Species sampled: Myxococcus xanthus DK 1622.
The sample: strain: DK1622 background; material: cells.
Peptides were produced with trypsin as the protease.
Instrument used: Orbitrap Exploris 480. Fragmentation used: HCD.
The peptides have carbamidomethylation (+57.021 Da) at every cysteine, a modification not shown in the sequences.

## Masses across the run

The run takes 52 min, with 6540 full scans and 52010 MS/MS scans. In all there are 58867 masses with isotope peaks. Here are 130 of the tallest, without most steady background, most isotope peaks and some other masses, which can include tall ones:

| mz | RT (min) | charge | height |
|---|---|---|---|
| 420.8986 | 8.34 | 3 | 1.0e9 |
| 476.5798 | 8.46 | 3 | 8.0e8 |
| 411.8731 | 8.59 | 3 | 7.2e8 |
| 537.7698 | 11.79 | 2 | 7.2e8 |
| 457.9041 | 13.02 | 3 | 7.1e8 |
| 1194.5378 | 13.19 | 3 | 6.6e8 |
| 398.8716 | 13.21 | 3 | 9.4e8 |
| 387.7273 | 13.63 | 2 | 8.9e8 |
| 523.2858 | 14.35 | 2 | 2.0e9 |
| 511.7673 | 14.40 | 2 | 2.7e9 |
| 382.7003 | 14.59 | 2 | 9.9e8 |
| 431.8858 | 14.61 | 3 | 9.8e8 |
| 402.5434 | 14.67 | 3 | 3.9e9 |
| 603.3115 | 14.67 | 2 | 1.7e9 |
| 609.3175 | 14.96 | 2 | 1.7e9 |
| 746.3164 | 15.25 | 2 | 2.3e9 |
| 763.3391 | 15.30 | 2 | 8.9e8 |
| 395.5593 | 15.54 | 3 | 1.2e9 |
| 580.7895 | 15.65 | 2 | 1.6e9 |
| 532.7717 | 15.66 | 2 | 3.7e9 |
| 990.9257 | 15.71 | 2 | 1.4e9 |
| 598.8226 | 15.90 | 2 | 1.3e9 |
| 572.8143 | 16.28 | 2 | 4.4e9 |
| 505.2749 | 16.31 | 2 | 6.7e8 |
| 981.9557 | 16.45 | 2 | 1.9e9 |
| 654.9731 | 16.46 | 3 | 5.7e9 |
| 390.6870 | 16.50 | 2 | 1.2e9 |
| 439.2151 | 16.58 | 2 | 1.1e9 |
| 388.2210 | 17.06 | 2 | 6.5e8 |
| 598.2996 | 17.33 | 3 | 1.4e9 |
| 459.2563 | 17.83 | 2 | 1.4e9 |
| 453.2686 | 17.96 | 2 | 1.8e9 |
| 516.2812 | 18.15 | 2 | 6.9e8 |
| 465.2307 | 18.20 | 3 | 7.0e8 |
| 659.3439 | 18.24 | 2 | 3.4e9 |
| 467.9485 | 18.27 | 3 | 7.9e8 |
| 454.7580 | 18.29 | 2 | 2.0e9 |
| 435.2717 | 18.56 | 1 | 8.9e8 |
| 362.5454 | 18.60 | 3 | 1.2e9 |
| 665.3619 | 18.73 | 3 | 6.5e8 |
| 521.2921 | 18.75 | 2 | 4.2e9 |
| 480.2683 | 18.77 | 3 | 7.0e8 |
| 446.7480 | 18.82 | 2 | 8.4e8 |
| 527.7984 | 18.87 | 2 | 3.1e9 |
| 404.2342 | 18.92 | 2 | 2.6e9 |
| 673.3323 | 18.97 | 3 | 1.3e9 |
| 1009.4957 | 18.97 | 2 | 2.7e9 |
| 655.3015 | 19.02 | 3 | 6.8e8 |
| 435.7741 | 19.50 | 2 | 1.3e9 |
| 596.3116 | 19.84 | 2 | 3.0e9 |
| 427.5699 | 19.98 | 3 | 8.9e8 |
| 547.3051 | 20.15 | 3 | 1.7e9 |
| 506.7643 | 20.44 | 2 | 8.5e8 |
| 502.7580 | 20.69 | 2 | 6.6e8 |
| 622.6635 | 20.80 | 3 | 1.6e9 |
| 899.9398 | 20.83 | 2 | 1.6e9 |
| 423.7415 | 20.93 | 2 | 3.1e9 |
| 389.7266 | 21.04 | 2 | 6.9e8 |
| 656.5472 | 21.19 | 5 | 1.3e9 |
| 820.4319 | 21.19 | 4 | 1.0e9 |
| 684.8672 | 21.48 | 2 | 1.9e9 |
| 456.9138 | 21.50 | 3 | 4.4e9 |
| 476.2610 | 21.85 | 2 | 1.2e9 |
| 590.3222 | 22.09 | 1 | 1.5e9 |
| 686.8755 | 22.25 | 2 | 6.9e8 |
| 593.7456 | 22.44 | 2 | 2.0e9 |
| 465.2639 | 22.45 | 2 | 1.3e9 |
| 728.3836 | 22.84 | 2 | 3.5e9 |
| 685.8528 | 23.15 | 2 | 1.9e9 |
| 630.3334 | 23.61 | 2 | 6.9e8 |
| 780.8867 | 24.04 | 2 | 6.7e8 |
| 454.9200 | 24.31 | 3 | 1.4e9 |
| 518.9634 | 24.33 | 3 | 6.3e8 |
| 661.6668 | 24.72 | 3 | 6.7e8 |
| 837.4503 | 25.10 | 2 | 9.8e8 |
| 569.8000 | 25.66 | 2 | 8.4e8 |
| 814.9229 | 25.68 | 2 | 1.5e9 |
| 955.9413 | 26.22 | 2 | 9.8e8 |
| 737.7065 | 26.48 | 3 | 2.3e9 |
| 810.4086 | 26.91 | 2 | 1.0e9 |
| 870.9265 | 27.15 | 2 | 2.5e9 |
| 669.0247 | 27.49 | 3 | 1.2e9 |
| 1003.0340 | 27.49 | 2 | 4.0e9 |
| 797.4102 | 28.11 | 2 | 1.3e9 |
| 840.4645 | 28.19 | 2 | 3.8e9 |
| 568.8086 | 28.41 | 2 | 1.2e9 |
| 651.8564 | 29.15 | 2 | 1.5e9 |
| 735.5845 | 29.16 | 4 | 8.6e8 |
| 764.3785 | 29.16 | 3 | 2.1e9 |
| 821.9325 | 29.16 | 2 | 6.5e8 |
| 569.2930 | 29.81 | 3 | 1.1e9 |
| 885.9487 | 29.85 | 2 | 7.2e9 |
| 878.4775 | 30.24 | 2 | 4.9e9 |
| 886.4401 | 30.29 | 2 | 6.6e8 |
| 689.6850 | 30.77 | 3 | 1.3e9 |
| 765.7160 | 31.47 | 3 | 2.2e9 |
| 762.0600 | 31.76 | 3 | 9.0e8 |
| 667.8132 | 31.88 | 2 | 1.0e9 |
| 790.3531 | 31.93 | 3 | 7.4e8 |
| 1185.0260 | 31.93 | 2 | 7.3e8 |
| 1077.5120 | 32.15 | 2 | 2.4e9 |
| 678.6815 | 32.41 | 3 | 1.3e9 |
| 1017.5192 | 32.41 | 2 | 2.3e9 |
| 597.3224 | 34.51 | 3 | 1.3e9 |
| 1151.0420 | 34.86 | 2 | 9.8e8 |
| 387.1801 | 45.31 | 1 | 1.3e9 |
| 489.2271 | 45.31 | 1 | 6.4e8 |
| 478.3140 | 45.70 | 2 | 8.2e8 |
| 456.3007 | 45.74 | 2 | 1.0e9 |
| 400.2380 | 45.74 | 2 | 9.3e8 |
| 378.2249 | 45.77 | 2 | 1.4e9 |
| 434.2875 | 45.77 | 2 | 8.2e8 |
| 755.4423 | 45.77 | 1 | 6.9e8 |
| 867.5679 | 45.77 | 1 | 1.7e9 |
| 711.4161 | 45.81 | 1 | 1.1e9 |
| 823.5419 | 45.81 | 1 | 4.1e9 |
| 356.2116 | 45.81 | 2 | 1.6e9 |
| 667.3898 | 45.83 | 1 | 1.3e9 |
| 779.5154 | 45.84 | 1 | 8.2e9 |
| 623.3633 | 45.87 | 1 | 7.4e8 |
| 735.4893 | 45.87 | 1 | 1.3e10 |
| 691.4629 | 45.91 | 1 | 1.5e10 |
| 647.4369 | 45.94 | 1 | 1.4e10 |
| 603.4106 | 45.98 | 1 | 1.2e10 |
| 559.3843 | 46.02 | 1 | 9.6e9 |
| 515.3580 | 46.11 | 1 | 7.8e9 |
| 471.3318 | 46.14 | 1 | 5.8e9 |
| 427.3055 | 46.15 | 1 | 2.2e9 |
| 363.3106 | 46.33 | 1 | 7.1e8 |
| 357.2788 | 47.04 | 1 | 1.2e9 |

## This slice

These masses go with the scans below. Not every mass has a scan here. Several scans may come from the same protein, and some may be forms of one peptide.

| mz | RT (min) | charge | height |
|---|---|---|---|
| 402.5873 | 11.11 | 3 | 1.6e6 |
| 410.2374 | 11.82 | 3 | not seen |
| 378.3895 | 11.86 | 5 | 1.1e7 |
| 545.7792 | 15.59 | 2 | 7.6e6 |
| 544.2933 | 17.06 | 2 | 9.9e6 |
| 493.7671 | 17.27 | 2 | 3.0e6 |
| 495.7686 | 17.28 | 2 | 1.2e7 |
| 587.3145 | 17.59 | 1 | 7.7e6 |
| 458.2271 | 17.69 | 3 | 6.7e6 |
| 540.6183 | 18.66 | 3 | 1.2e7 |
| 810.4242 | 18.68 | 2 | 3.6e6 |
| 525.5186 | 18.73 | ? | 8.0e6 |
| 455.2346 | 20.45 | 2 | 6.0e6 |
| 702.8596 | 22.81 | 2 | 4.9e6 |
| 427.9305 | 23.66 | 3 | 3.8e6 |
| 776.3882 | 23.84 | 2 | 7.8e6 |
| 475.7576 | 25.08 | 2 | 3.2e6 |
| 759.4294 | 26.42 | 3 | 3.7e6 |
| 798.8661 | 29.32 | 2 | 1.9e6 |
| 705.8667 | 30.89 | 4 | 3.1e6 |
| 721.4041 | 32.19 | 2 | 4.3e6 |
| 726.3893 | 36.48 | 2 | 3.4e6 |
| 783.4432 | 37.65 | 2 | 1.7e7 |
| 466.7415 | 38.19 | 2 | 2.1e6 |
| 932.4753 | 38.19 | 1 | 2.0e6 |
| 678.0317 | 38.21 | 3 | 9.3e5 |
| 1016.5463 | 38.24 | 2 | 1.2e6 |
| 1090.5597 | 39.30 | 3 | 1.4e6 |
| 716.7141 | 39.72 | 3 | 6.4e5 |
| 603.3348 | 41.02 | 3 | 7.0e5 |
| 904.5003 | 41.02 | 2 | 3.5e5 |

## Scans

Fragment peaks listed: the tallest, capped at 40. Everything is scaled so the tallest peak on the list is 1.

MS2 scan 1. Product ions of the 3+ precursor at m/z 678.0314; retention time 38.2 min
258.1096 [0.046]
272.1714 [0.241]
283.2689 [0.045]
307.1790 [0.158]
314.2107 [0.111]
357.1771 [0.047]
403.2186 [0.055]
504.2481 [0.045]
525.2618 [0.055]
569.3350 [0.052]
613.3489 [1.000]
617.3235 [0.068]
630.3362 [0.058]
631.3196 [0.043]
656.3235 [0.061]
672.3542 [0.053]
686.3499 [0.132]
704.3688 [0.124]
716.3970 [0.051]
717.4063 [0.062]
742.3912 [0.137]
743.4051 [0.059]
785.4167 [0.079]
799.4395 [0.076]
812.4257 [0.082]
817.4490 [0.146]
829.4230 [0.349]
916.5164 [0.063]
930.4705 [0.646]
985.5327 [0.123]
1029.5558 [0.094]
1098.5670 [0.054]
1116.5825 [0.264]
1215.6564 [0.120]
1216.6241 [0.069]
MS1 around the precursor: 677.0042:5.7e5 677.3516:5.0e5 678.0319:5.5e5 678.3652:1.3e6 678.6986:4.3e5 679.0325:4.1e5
Call: TVLFDGALVSVTSEPLMPR (confident, 99%)
Source protein: SNF2/helicase domain protein (MXAN_2258, Q1DA44)
What each peak is:
m/z 272.1714: y2
m/z 403.2186: y3
m/z 613.3489: y5
m/z 307.1790: y5^2+
m/z 742.3912: y6
m/z 829.4230: y7
m/z 930.4705: y8
m/z 1029.5558: y9
m/z 1116.5825: y10
m/z 1215.6564: y11
m/z 314.2107: b3
m/z 704.3688: b7
m/z 817.4490: b8
m/z 916.5164: b9
m/z 1098.5670: y10-18
m/z 686.3499: b7-18
m/z 799.4395: b8-18
m/z 985.5327: b10-18
m/z 672.3542: precursor-17^3+
m/z 357.1771: int DGAL

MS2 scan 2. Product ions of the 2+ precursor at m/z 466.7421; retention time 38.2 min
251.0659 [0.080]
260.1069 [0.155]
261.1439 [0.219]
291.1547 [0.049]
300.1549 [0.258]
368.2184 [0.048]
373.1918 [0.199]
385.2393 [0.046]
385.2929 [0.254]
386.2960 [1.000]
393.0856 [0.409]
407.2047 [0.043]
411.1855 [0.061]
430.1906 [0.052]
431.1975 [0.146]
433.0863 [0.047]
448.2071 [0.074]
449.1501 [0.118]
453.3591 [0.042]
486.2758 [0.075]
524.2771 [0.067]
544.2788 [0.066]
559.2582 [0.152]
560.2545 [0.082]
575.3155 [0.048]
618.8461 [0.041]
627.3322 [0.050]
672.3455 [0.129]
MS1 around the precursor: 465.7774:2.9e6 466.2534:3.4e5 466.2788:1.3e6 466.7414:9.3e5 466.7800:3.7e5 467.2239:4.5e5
Call: ADLMQLLE (confident, 98%)
Source protein: SNF2/helicase domain protein (MXAN_2258, Q1DA44)
What each peak is:
m/z 261.1439: y2
m/z 300.1549: b3
m/z 431.1975: b4
m/z 559.2582: b5
m/z 672.3455: b6
m/z 373.1918: int LMQ
m/z 486.2758: int LMQL

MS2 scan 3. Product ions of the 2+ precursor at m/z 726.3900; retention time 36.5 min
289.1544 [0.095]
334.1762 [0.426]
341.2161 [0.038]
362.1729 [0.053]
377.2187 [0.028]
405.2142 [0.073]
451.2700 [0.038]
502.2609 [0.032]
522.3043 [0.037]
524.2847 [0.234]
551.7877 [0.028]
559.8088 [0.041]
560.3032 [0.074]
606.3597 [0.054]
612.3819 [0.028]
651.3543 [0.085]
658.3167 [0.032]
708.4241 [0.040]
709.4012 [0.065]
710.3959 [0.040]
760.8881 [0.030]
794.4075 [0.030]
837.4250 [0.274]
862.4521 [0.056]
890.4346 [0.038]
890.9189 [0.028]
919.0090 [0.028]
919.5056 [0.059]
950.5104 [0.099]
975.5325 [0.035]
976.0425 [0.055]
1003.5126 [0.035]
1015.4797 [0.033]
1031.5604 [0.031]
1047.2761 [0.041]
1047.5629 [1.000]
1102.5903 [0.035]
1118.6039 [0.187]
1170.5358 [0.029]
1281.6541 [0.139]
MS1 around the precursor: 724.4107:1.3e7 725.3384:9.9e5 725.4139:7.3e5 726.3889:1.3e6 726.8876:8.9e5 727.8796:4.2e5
Call: AVYAPIWEAYLR (confident, 99%)
Source protein: Uncharacterized protein (MXAN_3953, Q1D5E0)
What each peak is:
m/z 451.2700: y3
m/z 522.3043: y4
m/z 837.4250: y6
m/z 950.5104: y7
m/z 1047.5629: y8
m/z 524.2847: y8^2+
m/z 1118.6039: y9
m/z 559.8088: y9^2+
m/z 1281.6541: y10
m/z 334.1762: b3
m/z 405.2142: b4
m/z 377.2187: a4

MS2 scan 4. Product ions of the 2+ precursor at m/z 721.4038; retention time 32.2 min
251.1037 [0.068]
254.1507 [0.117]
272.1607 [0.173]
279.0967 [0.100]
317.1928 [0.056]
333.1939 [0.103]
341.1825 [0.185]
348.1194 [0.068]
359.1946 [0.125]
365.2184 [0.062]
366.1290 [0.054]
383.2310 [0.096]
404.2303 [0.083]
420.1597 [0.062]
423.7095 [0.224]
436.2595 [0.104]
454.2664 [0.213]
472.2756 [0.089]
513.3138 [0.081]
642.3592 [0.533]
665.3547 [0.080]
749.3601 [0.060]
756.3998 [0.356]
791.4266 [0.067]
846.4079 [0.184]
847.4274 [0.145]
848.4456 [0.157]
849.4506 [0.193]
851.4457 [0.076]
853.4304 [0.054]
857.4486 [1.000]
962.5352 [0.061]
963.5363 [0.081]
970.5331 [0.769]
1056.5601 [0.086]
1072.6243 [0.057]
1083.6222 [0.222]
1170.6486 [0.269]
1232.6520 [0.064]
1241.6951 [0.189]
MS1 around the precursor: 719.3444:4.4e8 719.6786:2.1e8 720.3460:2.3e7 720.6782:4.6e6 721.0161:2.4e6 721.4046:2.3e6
Call: SLASLLTNPVEAAR (confident, 99%)
Source protein: SNF2/helicase domain protein (MXAN_2258, Q1DA44)
What each peak is:
m/z 317.1928: y3
m/z 642.3592: y6
m/z 756.3998: y7
m/z 857.4486: y8
m/z 970.5331: y9
m/z 1083.6222: y10
m/z 1170.6486: y11
m/z 1241.6951: y12
m/z 272.1607: b3
m/z 359.1946: b4
m/z 472.2756: b5
m/z 254.1507: b3-18
m/z 341.1825: b4-18
m/z 454.2664: b5-18

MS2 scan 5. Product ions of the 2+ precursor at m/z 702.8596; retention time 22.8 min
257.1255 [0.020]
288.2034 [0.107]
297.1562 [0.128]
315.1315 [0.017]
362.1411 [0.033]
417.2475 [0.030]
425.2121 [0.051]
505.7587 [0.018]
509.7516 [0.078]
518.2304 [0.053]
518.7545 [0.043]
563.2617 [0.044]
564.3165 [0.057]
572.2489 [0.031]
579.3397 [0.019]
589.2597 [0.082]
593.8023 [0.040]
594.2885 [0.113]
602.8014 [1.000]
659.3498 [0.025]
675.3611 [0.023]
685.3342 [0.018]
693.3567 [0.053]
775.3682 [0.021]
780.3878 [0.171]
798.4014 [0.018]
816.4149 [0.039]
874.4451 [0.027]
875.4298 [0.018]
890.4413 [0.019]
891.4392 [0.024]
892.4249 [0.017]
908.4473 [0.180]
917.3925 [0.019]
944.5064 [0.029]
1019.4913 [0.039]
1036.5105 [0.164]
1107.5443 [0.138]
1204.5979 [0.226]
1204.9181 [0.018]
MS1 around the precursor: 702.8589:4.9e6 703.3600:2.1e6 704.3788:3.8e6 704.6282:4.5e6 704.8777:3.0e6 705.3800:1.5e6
Call: SLPAQQSEFELR (confident, 99%)
Source protein: Uncharacterized protein (MXAN_3953, Q1D5E0)
What each peak is:
m/z 288.2034: y2
m/z 417.2475: y3
m/z 564.3165: y4
m/z 693.3567: y5
m/z 780.3878: y6
m/z 908.4473: y7
m/z 1036.5105: y8
m/z 518.7545: y8^2+
m/z 1107.5443: y9
m/z 1204.5979: y10
m/z 602.8014: y10^2+
m/z 659.3498: y11^2+
m/z 890.4413: y7-18
m/z 1019.4913: y8-17
m/z 509.7516: y8-18^2+
m/z 593.8023: y10-18^2+
m/z 594.2885: y10-17^2+
m/z 257.1255: int QQ
m/z 297.1562: int PAQ
m/z 425.2121: int PAQQ

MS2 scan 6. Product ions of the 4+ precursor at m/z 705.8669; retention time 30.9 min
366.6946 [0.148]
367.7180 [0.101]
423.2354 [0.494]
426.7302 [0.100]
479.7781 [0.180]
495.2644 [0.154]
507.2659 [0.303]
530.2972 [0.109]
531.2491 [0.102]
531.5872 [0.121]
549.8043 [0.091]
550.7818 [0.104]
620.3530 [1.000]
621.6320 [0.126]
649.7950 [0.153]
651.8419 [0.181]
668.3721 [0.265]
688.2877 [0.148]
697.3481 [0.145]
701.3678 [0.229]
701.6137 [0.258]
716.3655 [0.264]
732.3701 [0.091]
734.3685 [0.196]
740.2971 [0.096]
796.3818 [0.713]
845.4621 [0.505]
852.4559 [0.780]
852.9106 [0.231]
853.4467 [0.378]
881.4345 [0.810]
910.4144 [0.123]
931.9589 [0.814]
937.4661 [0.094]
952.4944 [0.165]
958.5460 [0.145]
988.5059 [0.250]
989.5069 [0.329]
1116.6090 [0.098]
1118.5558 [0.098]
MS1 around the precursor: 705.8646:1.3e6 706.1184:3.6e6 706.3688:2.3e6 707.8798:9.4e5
Call: LANHAIPQLTGLCEALEHPSPPGLER (confident, 99%)
Source protein: SNF2/helicase domain protein (MXAN_2258, Q1DA44)
What each peak is:
m/z 668.3721: y6
m/z 852.4559: y8
m/z 426.7302: y8^2+
m/z 989.5069: y9
m/z 495.2644: y9^2+
m/z 1118.5558: y10
m/z 651.8419: y12^2+
m/z 716.3655: y13^2+
m/z 796.3818: y14^2+
m/z 531.2491: y14^3+
m/z 852.9106: y15^2+
m/z 881.4345: y16^2+
m/z 931.9589: y17^2+
m/z 621.6320: y17^3+
m/z 988.5059: y18^2+
m/z 734.3685: y20^3+
m/z 507.2659: b5
m/z 620.3530: b6
m/z 845.4621: b8
m/z 423.2354: b8^2+
m/z 958.5460: b9
m/z 479.7781: b9^2+
m/z 530.2972: b10^2+
m/z 1116.6090: b11
m/z 550.7818: y10-18^2+
m/z 549.8043: b11-18^2+
m/z 701.3678: precursor-18^4+
m/z 701.6137: precursor-17^4+
m/z 531.5872: y14^3+ iso1

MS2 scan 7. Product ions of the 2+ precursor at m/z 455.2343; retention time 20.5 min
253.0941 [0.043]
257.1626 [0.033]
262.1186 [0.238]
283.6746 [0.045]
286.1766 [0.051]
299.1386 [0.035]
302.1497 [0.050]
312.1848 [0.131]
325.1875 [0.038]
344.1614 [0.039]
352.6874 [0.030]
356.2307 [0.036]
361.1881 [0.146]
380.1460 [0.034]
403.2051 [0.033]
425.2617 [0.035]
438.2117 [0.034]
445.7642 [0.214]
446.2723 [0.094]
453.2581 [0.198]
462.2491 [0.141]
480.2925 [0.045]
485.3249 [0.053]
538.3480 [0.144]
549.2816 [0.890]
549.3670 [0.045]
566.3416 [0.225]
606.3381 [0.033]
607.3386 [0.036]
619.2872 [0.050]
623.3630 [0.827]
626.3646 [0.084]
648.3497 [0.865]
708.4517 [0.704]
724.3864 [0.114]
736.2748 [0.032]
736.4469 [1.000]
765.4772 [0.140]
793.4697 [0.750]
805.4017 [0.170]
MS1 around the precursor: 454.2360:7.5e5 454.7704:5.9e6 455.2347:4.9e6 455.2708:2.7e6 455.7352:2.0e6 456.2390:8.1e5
Call: NFVSGMVR (probable, 90%)
Source protein: Uncharacterized protein (MXAN_3953, Q1D5E0)
What each peak is:
m/z 462.2491: y4
m/z 549.2816: y5
m/z 648.3497: y6
m/z 262.1186: b2
m/z 361.1881: b3
m/z 257.1626: y2-17
m/z 344.1614: b3-17

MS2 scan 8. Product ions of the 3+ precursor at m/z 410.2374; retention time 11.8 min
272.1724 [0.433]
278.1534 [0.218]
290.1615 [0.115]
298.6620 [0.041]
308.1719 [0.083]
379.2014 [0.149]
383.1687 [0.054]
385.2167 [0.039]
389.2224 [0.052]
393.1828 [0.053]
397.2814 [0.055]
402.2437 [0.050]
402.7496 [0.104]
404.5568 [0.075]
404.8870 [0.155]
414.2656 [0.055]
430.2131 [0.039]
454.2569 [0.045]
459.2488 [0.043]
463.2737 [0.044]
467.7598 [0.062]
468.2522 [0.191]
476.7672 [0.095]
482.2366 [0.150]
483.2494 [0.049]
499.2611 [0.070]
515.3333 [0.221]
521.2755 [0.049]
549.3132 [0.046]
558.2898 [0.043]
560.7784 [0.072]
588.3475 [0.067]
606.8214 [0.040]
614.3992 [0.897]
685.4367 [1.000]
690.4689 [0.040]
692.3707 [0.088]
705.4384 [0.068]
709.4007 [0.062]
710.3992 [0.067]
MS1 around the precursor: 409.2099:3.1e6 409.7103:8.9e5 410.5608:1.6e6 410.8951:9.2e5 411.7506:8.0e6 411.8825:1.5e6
Call: no confident match

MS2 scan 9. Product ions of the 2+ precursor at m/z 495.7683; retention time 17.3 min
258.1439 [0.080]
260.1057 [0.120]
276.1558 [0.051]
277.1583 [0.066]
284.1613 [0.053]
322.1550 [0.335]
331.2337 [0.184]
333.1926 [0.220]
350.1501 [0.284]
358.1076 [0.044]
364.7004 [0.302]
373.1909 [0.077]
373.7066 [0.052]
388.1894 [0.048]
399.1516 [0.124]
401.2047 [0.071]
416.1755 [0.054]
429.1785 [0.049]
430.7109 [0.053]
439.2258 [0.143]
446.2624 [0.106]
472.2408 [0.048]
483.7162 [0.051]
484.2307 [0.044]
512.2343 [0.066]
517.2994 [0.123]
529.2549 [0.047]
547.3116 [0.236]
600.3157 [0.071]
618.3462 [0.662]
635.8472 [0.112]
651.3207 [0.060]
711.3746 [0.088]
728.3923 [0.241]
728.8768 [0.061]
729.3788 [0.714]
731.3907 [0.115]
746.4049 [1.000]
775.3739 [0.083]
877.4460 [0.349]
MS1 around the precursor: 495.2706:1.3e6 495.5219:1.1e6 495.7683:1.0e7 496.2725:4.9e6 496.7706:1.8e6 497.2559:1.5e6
Call: LMQATDLAK (confident, 99%)
Source protein: Uncharacterized protein (MXAN_3953, Q1D5E0)
What each peak is:
m/z 331.2337: y3
m/z 446.2624: y4
m/z 547.3116: y5
m/z 618.3462: y6
m/z 746.4049: y7
m/z 373.7066: y7^2+
m/z 877.4460: y8
m/z 439.2258: y8^2+
m/z 373.1909: b3
m/z 728.3923: y7-18
m/z 729.3788: y7-17
m/z 364.7004: y7-18^2+
m/z 430.7109: y8-17^2+
m/z 260.1057: int MQ
m/z 401.2047: int ATDL
m/z 416.1755: int QATD

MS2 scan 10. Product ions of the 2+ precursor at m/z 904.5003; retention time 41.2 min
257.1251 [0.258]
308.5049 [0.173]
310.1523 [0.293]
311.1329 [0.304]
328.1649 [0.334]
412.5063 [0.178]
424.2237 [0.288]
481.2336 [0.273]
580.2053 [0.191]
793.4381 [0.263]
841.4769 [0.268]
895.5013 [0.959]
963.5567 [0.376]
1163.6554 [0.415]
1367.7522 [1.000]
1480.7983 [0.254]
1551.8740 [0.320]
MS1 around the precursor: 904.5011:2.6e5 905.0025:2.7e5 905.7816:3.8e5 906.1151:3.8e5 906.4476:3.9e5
Call: QQAIGFSLGLGSFELLK (probable, 90%)
Source protein: Uncharacterized protein (MXAN_3953, Q1D5E0)
What each peak is:
m/z 793.4381: y7
m/z 963.5567: y9
m/z 1163.6554: y11
m/z 1367.7522: y13
m/z 1551.8740: y15
m/z 257.1251: b2
m/z 328.1649: b3
m/z 310.1523: b3-18
m/z 311.1329: b3-17
m/z 424.2237: b4-17
m/z 481.2336: b5-17
m/z 895.5013: precursor-18^2+

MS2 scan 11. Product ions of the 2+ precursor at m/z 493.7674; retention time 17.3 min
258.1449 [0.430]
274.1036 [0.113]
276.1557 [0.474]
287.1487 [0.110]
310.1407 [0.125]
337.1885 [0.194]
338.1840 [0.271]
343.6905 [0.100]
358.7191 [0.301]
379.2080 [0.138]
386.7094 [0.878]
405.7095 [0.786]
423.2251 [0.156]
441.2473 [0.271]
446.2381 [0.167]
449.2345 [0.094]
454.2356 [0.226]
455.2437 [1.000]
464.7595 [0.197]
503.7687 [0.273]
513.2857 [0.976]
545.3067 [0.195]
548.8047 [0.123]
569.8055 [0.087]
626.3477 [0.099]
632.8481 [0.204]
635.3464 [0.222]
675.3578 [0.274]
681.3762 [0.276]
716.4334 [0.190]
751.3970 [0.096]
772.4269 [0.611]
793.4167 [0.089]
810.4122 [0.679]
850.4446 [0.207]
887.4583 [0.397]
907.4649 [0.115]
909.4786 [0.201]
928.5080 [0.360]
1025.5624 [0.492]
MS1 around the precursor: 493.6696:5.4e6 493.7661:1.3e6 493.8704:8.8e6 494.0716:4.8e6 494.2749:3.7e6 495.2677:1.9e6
Call: VDGGLQLER (probable, 90%)
Source protein: SNF2/helicase domain protein (MXAN_2258, Q1DA44)
What each peak is:
m/z 545.3067: y4
m/z 772.4269: y7
m/z 887.4583: y8

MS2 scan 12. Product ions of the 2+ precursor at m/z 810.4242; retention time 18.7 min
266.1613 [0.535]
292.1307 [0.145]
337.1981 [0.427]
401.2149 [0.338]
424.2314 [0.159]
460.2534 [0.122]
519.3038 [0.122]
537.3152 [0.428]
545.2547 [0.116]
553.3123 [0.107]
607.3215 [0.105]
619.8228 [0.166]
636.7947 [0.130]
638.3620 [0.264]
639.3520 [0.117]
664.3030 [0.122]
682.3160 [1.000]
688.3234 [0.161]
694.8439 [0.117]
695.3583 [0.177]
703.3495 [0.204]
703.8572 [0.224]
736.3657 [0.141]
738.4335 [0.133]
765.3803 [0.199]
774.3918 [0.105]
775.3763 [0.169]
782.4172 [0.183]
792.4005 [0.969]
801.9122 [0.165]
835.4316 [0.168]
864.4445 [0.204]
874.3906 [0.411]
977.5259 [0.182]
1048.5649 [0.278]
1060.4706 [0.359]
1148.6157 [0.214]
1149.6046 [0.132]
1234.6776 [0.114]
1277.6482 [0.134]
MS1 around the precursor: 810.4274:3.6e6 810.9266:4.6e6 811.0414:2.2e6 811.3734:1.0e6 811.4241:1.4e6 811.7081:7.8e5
Call: TLQEGQKVEFDVAR (possible, 50%); TLQEGQKVEFEVGR (possible, 40%)
Source protein: Cold-shock protein, CspA family (MXAN_3345, Q1D730), if the peptide is right
What each peak is under the best match:
m/z 460.2534: y4
m/z 607.3215: y5
m/z 736.3657: y6
m/z 835.4316: y7
m/z 1148.6157: y10
m/z 1277.6482: y11
m/z 694.8439: y12-17^2+
m/z 801.9122: precursor-17^2+
Further peaks fit a co-eluting peptide: VGASASVAIVSGQTSSAK, charge 2, m/z 810.43; its peaks: y8 765.3803, y9 864.4445, y10 977.5259, y11 1048.5649

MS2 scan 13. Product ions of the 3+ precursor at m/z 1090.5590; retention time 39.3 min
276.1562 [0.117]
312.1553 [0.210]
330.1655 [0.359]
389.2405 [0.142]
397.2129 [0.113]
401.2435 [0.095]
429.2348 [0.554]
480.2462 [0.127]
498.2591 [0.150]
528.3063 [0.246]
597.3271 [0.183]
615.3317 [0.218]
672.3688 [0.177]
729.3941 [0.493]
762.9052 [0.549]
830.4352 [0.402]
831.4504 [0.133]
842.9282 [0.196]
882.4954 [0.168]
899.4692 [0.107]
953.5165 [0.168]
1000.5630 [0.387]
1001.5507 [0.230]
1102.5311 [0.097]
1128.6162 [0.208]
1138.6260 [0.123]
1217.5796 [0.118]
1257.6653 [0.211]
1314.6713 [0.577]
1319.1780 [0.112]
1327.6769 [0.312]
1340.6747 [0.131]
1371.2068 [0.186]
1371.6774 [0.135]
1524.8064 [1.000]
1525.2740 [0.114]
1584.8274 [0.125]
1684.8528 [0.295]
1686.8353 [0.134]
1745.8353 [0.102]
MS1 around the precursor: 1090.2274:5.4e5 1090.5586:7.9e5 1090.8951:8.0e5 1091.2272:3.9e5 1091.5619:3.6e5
Call: VTEVVSPGLALCSGTLCPLGEQGLTGPWLEK at M+1 (confident, 99%)
Source protein: SNF2/helicase domain protein (MXAN_2258, Q1DA44)
What each peak is:
m/z 276.1562: y2
m/z 389.2405: y3
m/z 672.3688: y5
m/z 729.3941: y6
m/z 830.4352: y7
m/z 1000.5630: y9
m/z 1128.6162: y10
m/z 1257.6653: y11
m/z 1314.6713: y12
m/z 1524.8064: y14
m/z 762.9052: y14^2+
m/z 1684.8528: y15
m/z 842.9282: y15^2+
m/z 899.4692: y16^2+
m/z 1327.6769: y25^2+
m/z 1371.2068: y26^2+
m/z 330.1655: b3
m/z 429.2348: b4
m/z 528.3063: b5
m/z 615.3317: b6
m/z 882.4954: b9
m/z 953.5165: b10
m/z 1584.8274: b16
m/z 1319.1780: y25-17^2+
m/z 312.1553: b3-18
m/z 597.3271: b6-18
m/z 401.2435: a4

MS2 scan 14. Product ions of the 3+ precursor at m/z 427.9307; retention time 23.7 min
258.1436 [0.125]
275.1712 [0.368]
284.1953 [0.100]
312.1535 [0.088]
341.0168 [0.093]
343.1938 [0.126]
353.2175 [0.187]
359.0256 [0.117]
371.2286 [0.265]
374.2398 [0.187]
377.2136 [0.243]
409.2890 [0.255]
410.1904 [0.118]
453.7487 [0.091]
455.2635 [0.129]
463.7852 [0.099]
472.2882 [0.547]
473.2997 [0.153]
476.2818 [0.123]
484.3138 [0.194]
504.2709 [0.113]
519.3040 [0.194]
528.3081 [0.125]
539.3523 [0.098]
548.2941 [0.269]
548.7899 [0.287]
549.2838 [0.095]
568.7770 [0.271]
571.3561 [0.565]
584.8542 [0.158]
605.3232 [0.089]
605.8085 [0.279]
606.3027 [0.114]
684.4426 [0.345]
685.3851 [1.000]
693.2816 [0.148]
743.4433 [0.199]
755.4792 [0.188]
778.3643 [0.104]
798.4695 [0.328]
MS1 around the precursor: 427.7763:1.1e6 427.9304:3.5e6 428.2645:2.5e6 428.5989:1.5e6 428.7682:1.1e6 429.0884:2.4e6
Call: LLEKLPDVVAGK (confident, 99%)
Source protein: Uncharacterized protein (MXAN_3953, Q1D5E0)
What each peak is:
m/z 275.1712: y3
m/z 374.2398: y4
m/z 473.2997: y5
m/z 685.3851: y7
m/z 343.1938: y7^2+
m/z 798.4695: y8
m/z 463.7852: y9^2+
m/z 528.3081: y10^2+
m/z 584.8542: y11^2+
m/z 484.3138: b4
m/z 258.1436: y3-17
m/z 519.3040: y10-18^2+
m/z 312.1535: int PDV
m/z 353.2175: int LEK-18
m/z 371.2286: int LEK

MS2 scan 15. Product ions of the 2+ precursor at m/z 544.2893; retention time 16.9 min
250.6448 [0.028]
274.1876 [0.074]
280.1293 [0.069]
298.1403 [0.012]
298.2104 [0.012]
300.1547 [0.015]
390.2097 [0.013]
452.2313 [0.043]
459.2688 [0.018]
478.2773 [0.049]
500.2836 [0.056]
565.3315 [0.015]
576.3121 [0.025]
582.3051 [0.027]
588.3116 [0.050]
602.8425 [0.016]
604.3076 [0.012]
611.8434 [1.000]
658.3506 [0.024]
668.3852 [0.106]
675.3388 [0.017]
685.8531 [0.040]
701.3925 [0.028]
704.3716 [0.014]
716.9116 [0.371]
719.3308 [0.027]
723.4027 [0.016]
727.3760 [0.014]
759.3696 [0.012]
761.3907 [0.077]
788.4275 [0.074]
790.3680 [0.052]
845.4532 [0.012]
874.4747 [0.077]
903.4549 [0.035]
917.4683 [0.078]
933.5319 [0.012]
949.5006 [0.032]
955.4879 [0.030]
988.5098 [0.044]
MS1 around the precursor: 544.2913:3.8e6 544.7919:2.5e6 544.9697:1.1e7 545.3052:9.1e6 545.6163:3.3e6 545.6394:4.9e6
Call: VAESLENAVR (probable, 90%)
Source protein: Uncharacterized protein (MXAN_3953, Q1D5E0)
What each peak is:
m/z 274.1876: y2
m/z 459.2688: y4
m/z 588.3116: y5
m/z 701.3925: y6
m/z 788.4275: y7
m/z 917.4683: y8
m/z 988.5098: y9
m/z 300.1547: b3
Further peaks fit a co-eluting peptide: VLLGQSVSQR, charge 2, m/z 543.82; its peaks: y3 390.2097, y5 576.3121, y6 704.3716, y7 761.3907, y8 874.4747

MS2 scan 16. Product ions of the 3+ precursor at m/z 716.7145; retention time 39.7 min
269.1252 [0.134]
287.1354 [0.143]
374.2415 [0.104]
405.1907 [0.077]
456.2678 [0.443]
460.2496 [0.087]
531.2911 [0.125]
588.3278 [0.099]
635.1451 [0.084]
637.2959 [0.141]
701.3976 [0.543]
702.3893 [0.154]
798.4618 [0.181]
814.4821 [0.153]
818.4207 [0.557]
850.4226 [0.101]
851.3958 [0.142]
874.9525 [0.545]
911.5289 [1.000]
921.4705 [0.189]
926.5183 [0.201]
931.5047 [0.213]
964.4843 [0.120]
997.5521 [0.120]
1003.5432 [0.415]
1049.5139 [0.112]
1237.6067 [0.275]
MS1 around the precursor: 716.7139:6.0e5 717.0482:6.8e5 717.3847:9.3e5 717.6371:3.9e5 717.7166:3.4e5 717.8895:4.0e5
Call: AAGSLLSDLAQSTPLGLAGVER with a sodium ion in place of a proton (+21.982 Da) (unlocalised) (probable, 90%)
Source protein: Uncharacterized protein (MXAN_3953, Q1D5E0)
What each peak is:
m/z 460.2496: y4
m/z 531.2911: y5
m/z 701.3976: y7
m/z 814.4821: y8
m/z 911.5289: y9
m/z 456.2678: y9^2+
m/z 818.4207: y16^2+
m/z 874.9525: y17^2+
m/z 931.5047: y18^2+
m/z 1003.5432: y20^2+
m/z 287.1354: b4
m/z 850.4226: b9
m/z 921.4705: b10
m/z 1049.5139: b11
m/z 1237.6067: b13
m/z 269.1252: b4-18

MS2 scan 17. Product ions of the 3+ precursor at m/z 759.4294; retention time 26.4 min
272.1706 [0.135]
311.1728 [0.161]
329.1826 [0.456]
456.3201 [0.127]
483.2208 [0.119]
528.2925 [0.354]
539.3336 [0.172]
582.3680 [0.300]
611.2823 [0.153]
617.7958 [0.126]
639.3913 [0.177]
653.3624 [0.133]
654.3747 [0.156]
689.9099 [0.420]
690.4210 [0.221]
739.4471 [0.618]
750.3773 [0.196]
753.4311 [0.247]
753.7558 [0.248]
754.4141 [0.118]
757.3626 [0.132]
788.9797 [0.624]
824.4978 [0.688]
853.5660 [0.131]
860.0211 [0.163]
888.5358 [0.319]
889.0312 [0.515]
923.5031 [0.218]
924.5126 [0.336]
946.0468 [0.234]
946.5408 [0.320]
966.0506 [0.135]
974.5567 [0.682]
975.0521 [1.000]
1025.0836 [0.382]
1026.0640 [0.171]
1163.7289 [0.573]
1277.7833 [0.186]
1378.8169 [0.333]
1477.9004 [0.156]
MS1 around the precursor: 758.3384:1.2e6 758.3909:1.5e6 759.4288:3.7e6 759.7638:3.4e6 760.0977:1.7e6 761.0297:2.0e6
Call: GGLTGDGAAVVTNPNVQLRPVLK (confident, 99%)
Source protein: SNF2/helicase domain protein (MXAN_2258, Q1DA44)
What each peak is:
m/z 456.3201: y4
m/z 853.5660: y7
m/z 1163.7289: y10
m/z 582.3680: y10^2+
m/z 1277.7833: y11
m/z 639.3913: y11^2+
m/z 1378.8169: y12
m/z 689.9099: y12^2+
m/z 1477.9004: y13
m/z 739.4471: y13^2+
m/z 788.9797: y14^2+
m/z 824.4978: y15^2+
m/z 860.0211: y16^2+
m/z 888.5358: y17^2+
m/z 946.0468: y18^2+
m/z 974.5567: y19^2+
m/z 1025.0836: y20^2+
m/z 329.1826: b4
m/z 966.0506: y19-17^2+
m/z 311.1728: b4-18
m/z 483.2208: b6-18
m/z 611.2823: b8-18
m/z 753.4311: precursor-18^3+
m/z 753.7558: precursor-17^3+
m/z 889.0312: y17^2+ iso1
m/z 946.5408: y18^2+ iso1
m/z 975.0521: y19^2+ iso1

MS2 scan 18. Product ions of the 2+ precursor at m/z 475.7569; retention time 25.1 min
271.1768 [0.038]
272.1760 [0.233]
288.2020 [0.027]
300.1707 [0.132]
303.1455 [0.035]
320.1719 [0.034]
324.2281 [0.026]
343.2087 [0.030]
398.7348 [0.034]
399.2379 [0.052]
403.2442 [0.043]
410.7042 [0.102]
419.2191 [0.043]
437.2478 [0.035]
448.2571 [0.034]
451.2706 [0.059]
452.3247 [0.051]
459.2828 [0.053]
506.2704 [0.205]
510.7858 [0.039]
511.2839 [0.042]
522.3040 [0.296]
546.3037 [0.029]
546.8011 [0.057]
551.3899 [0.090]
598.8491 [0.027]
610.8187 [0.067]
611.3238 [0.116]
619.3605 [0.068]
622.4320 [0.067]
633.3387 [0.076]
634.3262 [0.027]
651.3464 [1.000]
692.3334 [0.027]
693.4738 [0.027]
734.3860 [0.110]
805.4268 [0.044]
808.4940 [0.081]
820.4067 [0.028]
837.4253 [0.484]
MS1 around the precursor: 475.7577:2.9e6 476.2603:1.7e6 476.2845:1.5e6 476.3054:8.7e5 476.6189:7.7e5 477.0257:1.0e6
Relative to scan 3, the neutral mass is about 501.27 Da lighter. Shared peaks include that scan's y3, y4 and y6.
Call: IWEAYLR (confident, 99%)
Source protein: Uncharacterized protein (MXAN_3953, Q1D5E0)
What each peak is:
m/z 288.2020: y2
m/z 451.2706: y3
m/z 522.3040: y4
m/z 651.3464: y5
m/z 837.4253: y6
m/z 419.2191: y6^2+
m/z 300.1707: b2
m/z 271.1768: y2-17
m/z 633.3387: y5-18
m/z 634.3262: y5-17
m/z 820.4067: y6-17
m/z 410.7042: y6-17^2+
m/z 272.1760: a2

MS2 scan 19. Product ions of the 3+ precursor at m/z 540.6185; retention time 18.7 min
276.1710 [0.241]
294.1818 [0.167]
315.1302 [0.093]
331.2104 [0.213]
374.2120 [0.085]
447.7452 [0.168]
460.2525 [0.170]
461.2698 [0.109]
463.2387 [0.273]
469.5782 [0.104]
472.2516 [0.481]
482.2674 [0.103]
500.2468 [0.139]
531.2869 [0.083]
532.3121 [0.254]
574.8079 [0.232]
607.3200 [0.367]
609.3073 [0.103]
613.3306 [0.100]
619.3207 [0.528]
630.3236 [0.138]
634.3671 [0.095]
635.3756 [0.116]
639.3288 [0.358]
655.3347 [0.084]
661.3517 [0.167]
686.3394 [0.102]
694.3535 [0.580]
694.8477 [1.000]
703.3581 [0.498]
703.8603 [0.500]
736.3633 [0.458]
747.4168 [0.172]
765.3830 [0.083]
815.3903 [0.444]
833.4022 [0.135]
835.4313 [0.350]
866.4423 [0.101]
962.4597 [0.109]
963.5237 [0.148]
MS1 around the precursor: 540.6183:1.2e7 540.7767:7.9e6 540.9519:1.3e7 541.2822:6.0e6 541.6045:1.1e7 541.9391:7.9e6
Call: TLQEGQKVEFEVGR (probable, 85%); TLQEGQKVEFDVAR (unlikely, 10%)
Source protein: Cold-shock protein CspC (cspC, Q1DEI3)
What each peak is under the best match:
m/z 331.2104: y3
m/z 460.2525: y4
m/z 607.3200: y5
m/z 736.3633: y6
m/z 835.4313: y7
m/z 963.5237: y8
m/z 482.2674: y8^2+
m/z 574.8079: y10^2+
m/z 639.3288: y11^2+
m/z 703.3581: y12^2+
m/z 630.3236: y11-18^2+
m/z 694.3535: y12-18^2+
m/z 686.3394: b12-17^2+
m/z 315.1302: int QEG
m/z 703.8603: y12^2+ iso1
Further peaks fit a co-eluting peptide: ERVDLSDFEAAKDK, charge 3, m/z 541.61; its peaks: y4 461.2698, b4 500.2468, y5 532.3121, b5 613.3306, y6 661.3517, b7 815.3903, b8 962.4597

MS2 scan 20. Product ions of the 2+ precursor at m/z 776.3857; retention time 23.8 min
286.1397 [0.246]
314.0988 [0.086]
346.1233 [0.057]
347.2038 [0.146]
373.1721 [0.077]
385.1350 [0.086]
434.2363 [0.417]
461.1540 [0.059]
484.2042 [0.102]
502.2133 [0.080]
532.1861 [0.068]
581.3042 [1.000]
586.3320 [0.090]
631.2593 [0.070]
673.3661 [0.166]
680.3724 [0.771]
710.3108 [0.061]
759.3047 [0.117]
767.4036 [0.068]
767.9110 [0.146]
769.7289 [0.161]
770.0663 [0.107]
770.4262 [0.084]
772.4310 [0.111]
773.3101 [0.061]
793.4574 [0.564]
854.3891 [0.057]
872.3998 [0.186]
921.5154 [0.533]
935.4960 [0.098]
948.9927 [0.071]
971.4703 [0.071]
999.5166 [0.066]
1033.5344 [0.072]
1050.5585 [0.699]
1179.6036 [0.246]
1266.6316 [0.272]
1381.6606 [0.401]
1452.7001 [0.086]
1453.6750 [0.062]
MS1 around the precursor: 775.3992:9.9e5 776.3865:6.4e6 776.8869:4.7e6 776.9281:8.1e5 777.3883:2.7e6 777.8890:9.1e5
Call: VADSEEQLVFSTAR (confident, 99%)
Source protein: Uncharacterized protein (MXAN_3953, Q1D5E0)
What each peak is:
m/z 347.2038: y3
m/z 434.2363: y4
m/z 581.3042: y5
m/z 680.3724: y6
m/z 793.4574: y7
m/z 921.5154: y8
m/z 1050.5585: y9
m/z 1179.6036: y10
m/z 1266.6316: y11
m/z 1381.6606: y12
m/z 1452.7001: y13
m/z 286.1397: b3
m/z 373.1721: b4
m/z 502.2133: b5
m/z 631.2593: b6
m/z 872.3998: b8
m/z 971.4703: b9
m/z 1033.5344: y9-17
m/z 484.2042: b5-18
m/z 854.3891: b8-18
m/z 346.1233: int SEE
m/z 461.1540: int DSEE
Further peaks fit a co-eluting peptide: SADSDYQPSPDDIYVSPSQVR, charge 3, m/z 776.02; its peaks: y5 586.3320, y6 673.3661, y7 772.4310, y8 935.4960

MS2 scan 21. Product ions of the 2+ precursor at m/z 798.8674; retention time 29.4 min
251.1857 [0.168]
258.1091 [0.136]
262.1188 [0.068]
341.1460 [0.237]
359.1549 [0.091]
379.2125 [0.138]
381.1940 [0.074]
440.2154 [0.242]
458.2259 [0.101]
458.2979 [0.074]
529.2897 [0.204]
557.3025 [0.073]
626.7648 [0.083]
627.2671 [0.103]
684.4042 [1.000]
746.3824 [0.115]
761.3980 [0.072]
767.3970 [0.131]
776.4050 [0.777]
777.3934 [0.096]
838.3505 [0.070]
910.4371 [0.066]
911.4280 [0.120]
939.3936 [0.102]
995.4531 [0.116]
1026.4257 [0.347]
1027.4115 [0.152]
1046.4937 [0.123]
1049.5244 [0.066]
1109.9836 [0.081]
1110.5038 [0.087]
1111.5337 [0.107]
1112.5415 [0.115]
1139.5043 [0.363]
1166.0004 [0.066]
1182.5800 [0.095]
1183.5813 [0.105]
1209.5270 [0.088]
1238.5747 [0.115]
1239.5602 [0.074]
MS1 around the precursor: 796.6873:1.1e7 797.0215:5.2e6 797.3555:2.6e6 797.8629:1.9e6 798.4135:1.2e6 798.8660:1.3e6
Call: DAATVISTMQEDMGK (probable, 90%)
Source protein: Uncharacterized protein (MXAN_3953, Q1D5E0)
What each peak is:
m/z 838.3505: y7
m/z 939.3936: y8
m/z 1026.4257: y9
m/z 1139.5043: y10
m/z 1238.5747: y11
m/z 258.1091: b3
m/z 359.1549: b4
m/z 458.2259: b5
m/z 341.1460: b4-18
m/z 440.2154: b5-18

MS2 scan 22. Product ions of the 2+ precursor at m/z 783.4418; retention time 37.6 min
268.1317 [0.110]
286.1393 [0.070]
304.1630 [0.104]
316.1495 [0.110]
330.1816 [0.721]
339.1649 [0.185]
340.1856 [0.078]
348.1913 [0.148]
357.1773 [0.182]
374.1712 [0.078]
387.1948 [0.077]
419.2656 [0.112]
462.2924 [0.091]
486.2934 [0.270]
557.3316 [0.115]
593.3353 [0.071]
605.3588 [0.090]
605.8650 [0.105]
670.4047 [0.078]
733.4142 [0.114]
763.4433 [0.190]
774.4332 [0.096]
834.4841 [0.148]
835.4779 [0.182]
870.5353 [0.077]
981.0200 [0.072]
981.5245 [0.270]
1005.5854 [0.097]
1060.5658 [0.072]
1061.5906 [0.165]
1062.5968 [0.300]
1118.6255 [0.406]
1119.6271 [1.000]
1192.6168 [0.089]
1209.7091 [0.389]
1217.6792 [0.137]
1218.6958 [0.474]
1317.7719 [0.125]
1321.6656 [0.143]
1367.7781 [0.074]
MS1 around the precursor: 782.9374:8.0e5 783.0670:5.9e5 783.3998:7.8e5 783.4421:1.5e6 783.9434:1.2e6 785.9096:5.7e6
Call: TPSAPLESILAPLEK (confident, 98%)
Source protein: Uncharacterized protein (MXAN_0051, Q1DG89)
What each peak is:
m/z 486.2934: y4
m/z 557.3316: y5
m/z 870.5353: y8
m/z 1209.7091: y11
m/z 605.3588: y11^2+
m/z 1367.7781: y13
m/z 286.1393: b3
m/z 357.1773: b4
m/z 268.1317: b3-18
m/z 339.1649: b4-18
m/z 774.4332: precursor-18^2+
m/z 340.1856: int PLE
m/z 605.8650: y11^2+ iso1
Further peaks fit a co-eluting peptide: FTVVGGGLAGLMTTIK, charge 2, m/z 782.94; its peaks: b3 348.1913, y4 462.2924, y5 593.3353, y7 763.4433, y12 1118.6255

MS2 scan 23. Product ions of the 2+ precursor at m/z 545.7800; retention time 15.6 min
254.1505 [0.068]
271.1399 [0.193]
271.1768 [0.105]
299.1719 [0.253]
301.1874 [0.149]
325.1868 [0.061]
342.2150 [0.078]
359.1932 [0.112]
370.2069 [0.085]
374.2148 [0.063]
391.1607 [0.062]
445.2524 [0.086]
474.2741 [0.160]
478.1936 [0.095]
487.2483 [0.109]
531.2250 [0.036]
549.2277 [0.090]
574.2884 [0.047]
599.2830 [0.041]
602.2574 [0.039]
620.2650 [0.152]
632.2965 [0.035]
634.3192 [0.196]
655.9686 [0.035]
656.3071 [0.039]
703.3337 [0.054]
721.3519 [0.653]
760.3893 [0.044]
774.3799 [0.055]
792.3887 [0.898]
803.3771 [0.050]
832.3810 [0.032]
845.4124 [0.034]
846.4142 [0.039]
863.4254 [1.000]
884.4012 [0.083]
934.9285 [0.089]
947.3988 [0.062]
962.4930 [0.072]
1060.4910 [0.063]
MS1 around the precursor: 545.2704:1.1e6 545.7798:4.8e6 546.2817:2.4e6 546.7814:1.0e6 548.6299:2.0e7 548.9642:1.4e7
Call: GAVAASFQDPK (confident, 99%)
Source protein: SNF2/helicase domain protein (MXAN_2258, Q1DA44)
What each peak is:
m/z 359.1932: y3
m/z 487.2483: y4
m/z 634.3192: y5
m/z 721.3519: y6
m/z 792.3887: y7
m/z 863.4254: y8
m/z 962.4930: y9
m/z 299.1719: b4
m/z 370.2069: b5
m/z 703.3337: y6-18
m/z 774.3799: y7-18
m/z 845.4124: y8-18
m/z 271.1768: a4
m/z 342.2150: a5
m/z 391.1607: int FQD
m/z 478.1936: int SFQD

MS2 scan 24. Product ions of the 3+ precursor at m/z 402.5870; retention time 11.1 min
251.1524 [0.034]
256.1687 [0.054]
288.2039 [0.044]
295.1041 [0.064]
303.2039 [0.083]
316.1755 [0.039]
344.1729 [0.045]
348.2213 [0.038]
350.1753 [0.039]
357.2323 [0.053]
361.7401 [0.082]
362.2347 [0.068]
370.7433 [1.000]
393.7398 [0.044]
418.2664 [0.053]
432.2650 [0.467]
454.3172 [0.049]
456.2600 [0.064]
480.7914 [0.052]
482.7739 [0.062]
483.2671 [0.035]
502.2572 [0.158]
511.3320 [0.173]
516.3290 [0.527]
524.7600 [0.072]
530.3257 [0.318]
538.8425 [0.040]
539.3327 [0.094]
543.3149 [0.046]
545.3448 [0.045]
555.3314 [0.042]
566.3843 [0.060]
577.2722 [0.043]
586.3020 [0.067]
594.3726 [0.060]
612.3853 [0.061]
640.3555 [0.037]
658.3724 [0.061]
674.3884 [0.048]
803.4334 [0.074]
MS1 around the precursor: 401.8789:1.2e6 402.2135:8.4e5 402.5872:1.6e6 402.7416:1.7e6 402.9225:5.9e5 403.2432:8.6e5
Call: VRVPSRPAPVK (possible, 60%)
Source protein: SNF2/helicase domain protein (MXAN_2258, Q1DA44), if the peptide is right
What each peak is:
m/z 511.3320: y5
m/z 256.1687: y5^2+
m/z 539.3327: b5
m/z 348.2213: b6^2+
m/z 432.2650: b8^2+
m/z 480.7914: b9^2+
m/z 530.3257: b10^2+

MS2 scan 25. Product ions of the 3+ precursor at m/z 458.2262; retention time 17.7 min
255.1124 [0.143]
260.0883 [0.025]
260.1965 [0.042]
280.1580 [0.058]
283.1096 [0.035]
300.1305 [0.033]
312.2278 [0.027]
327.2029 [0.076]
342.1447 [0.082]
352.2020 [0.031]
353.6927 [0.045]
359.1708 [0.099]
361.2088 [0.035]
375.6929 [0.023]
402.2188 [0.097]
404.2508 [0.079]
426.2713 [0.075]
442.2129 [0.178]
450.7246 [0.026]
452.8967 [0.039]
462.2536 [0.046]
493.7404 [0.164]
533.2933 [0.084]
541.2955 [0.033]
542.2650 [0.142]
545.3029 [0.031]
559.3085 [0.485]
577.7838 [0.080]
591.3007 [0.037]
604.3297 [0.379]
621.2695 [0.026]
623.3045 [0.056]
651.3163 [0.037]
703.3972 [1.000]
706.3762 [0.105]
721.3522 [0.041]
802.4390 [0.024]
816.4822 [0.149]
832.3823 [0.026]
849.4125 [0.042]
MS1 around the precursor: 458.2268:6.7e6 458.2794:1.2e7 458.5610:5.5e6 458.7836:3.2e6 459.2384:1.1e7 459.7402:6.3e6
Call: AFAPHQMGDLTGK (probable, 90%)
Source protein: SNF2/helicase domain protein (MXAN_2258, Q1DA44)
What each peak is:
m/z 533.2933: y5
m/z 721.3522: y7
m/z 849.4125: y8
m/z 493.7404: y9^2+
m/z 542.2650: y10^2+
m/z 577.7838: y11^2+
m/z 651.3163: y12^2+
m/z 832.3823: y8-17
Further peaks fit a co-eluting peptide: VLVAESGLK, charge 2, m/z 458.28; its peaks: y2 260.1965, b3 312.2278, y4 404.2508, y6 604.3297, y7 703.3972, y8 816.4822

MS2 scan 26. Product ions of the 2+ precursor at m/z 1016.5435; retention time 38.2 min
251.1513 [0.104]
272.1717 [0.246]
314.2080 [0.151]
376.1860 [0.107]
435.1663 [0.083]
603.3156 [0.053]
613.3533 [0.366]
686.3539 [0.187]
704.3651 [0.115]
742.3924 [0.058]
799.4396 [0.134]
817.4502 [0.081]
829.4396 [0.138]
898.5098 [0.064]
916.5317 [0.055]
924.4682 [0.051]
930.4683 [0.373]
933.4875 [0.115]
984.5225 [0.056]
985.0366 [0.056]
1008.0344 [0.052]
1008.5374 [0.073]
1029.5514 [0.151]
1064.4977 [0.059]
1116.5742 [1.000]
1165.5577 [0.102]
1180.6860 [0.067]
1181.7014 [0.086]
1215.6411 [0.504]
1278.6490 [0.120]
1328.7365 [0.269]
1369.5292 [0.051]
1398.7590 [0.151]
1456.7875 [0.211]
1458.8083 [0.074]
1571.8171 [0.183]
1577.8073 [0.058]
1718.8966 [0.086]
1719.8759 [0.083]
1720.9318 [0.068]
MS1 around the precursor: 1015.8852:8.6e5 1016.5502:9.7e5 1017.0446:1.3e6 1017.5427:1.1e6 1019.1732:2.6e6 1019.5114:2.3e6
Same neutral mass as scan 1, at another charge and at about the same time. Recurring here: that scan's y2, y5, y6, y7, y8, y9, y10 and y11.
Call: TVLFDGALVSVTSEPLMPR (confident, 99%)
Source protein: SNF2/helicase domain protein (MXAN_2258, Q1DA44)
What each peak is:
m/z 272.1717: y2
m/z 613.3533: y5
m/z 742.3924: y6
m/z 829.4396: y7
m/z 930.4683: y8
m/z 1029.5514: y9
m/z 1116.5742: y10
m/z 1215.6411: y11
m/z 1328.7365: y12
m/z 1456.7875: y14
m/z 1571.8171: y15
m/z 1718.8966: y16
m/z 314.2080: b3
m/z 704.3651: b7
m/z 817.4502: b8
m/z 916.5317: b9
m/z 686.3539: b7-18
m/z 799.4396: b8-18
m/z 898.5098: b9-18
m/z 1008.0344: precursor-17^2+
m/z 376.1860: int LFD
m/z 1008.5374: precursor-17^2+ iso1

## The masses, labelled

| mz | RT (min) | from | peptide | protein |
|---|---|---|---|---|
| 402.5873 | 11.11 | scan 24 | VRVPSRPAPVK (uncertain) | SNF2/helicase domain protein (Q1DA44), if the peptide is right |
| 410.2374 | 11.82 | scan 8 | no label | - |
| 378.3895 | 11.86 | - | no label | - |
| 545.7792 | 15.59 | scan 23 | GAVAASFQDPK | SNF2/helicase domain protein (Q1DA44) |
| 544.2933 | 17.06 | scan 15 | VAESLENAVR | Uncharacterized protein (Q1D5E0) |
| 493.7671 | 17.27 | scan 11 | VDGGLQLER | SNF2/helicase domain protein (Q1DA44) |
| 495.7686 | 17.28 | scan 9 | LMQATDLAK | Uncharacterized protein (Q1D5E0) |
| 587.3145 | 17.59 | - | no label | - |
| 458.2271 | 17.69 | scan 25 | AFAPHQMGDLTGK | SNF2/helicase domain protein (Q1DA44) |
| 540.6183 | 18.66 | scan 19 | TLQEGQKVEFEVGR | cspC |
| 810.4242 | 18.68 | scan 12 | TLQEGQKVEFDVAR (uncertain) | Cold-shock protein, CspA family (Q1D730), if the peptide is right |
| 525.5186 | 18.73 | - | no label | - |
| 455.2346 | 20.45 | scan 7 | NFVSGMVR | Uncharacterized protein (Q1D5E0) |
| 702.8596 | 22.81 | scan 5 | SLPAQQSEFELR | Uncharacterized protein (Q1D5E0) |
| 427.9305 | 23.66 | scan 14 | LLEKLPDVVAGK | Uncharacterized protein (Q1D5E0) |
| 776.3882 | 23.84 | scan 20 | VADSEEQLVFSTAR | Uncharacterized protein (Q1D5E0) |
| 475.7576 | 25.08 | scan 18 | IWEAYLR | Uncharacterized protein (Q1D5E0) |
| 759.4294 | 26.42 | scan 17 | GGLTGDGAAVVTNPNVQLRPVLK | SNF2/helicase domain protein (Q1DA44) |
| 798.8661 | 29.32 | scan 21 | DAATVISTMQEDMGK | Uncharacterized protein (Q1D5E0) |
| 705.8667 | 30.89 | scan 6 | LANHAIPQLTGLCEALEHPSPPGLER | SNF2/helicase domain protein (Q1DA44) |
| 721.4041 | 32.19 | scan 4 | SLASLLTNPVEAAR | SNF2/helicase domain protein (Q1DA44) |
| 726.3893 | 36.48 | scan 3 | AVYAPIWEAYLR | Uncharacterized protein (Q1D5E0) |
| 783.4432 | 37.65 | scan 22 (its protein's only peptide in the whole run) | TPSAPLESILAPLEK | Uncharacterized protein (Q1DG89) (rests on one peptide) |
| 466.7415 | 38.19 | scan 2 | ADLMQLLE | SNF2/helicase domain protein (Q1DA44) |
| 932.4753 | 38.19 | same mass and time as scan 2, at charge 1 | ADLMQLLE | SNF2/helicase domain protein (Q1DA44) |
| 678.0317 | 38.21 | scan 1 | TVLFDGALVSVTSEPLMPR | SNF2/helicase domain protein (Q1DA44) |
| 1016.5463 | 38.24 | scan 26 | TVLFDGALVSVTSEPLMPR | SNF2/helicase domain protein (Q1DA44) |
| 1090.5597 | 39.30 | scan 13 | VTEVVSPGLALCSGTLCPLGEQGLTGPWLEK at M+1 | SNF2/helicase domain protein (Q1DA44) |
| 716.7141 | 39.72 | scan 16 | AAGSLLSDLAQSTPLGLAGVER and a sodium ion in place of a proton (+21.982 Da), position not fixed by the fragments | Uncharacterized protein (Q1D5E0) |
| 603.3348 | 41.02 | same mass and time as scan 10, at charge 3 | QQAIGFSLGLGSFELLK | Uncharacterized protein (Q1D5E0) |
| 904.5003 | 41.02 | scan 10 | QQAIGFSLGLGSFELLK | Uncharacterized protein (Q1D5E0) |

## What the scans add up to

- Scans 1, 2, 4, 6, 11, 13, 17, 23, 25 and 26: 9 peptides of SNF2/helicase domain protein (MXAN_2258, Q1DA44). These scans cover residues 136-144, 159-172, 211-229, 249-279, 285-297, 411-433, 516-541, 895-905 and 999-1006 of its 1006 residues. Scan 24 may belong here too.
- Scans 3, 5, 7, 9, 10, 14, 15, 16, 18, 20 and 21: 11 peptides of Uncharacterized protein (MXAN_3953, Q1D5E0). These scans cover residues 79-90, 233-241, 426-435, 486-497, 508-524, 621-635, 690-701, 772-779, 812-833 and 839-852 of its 857 residues.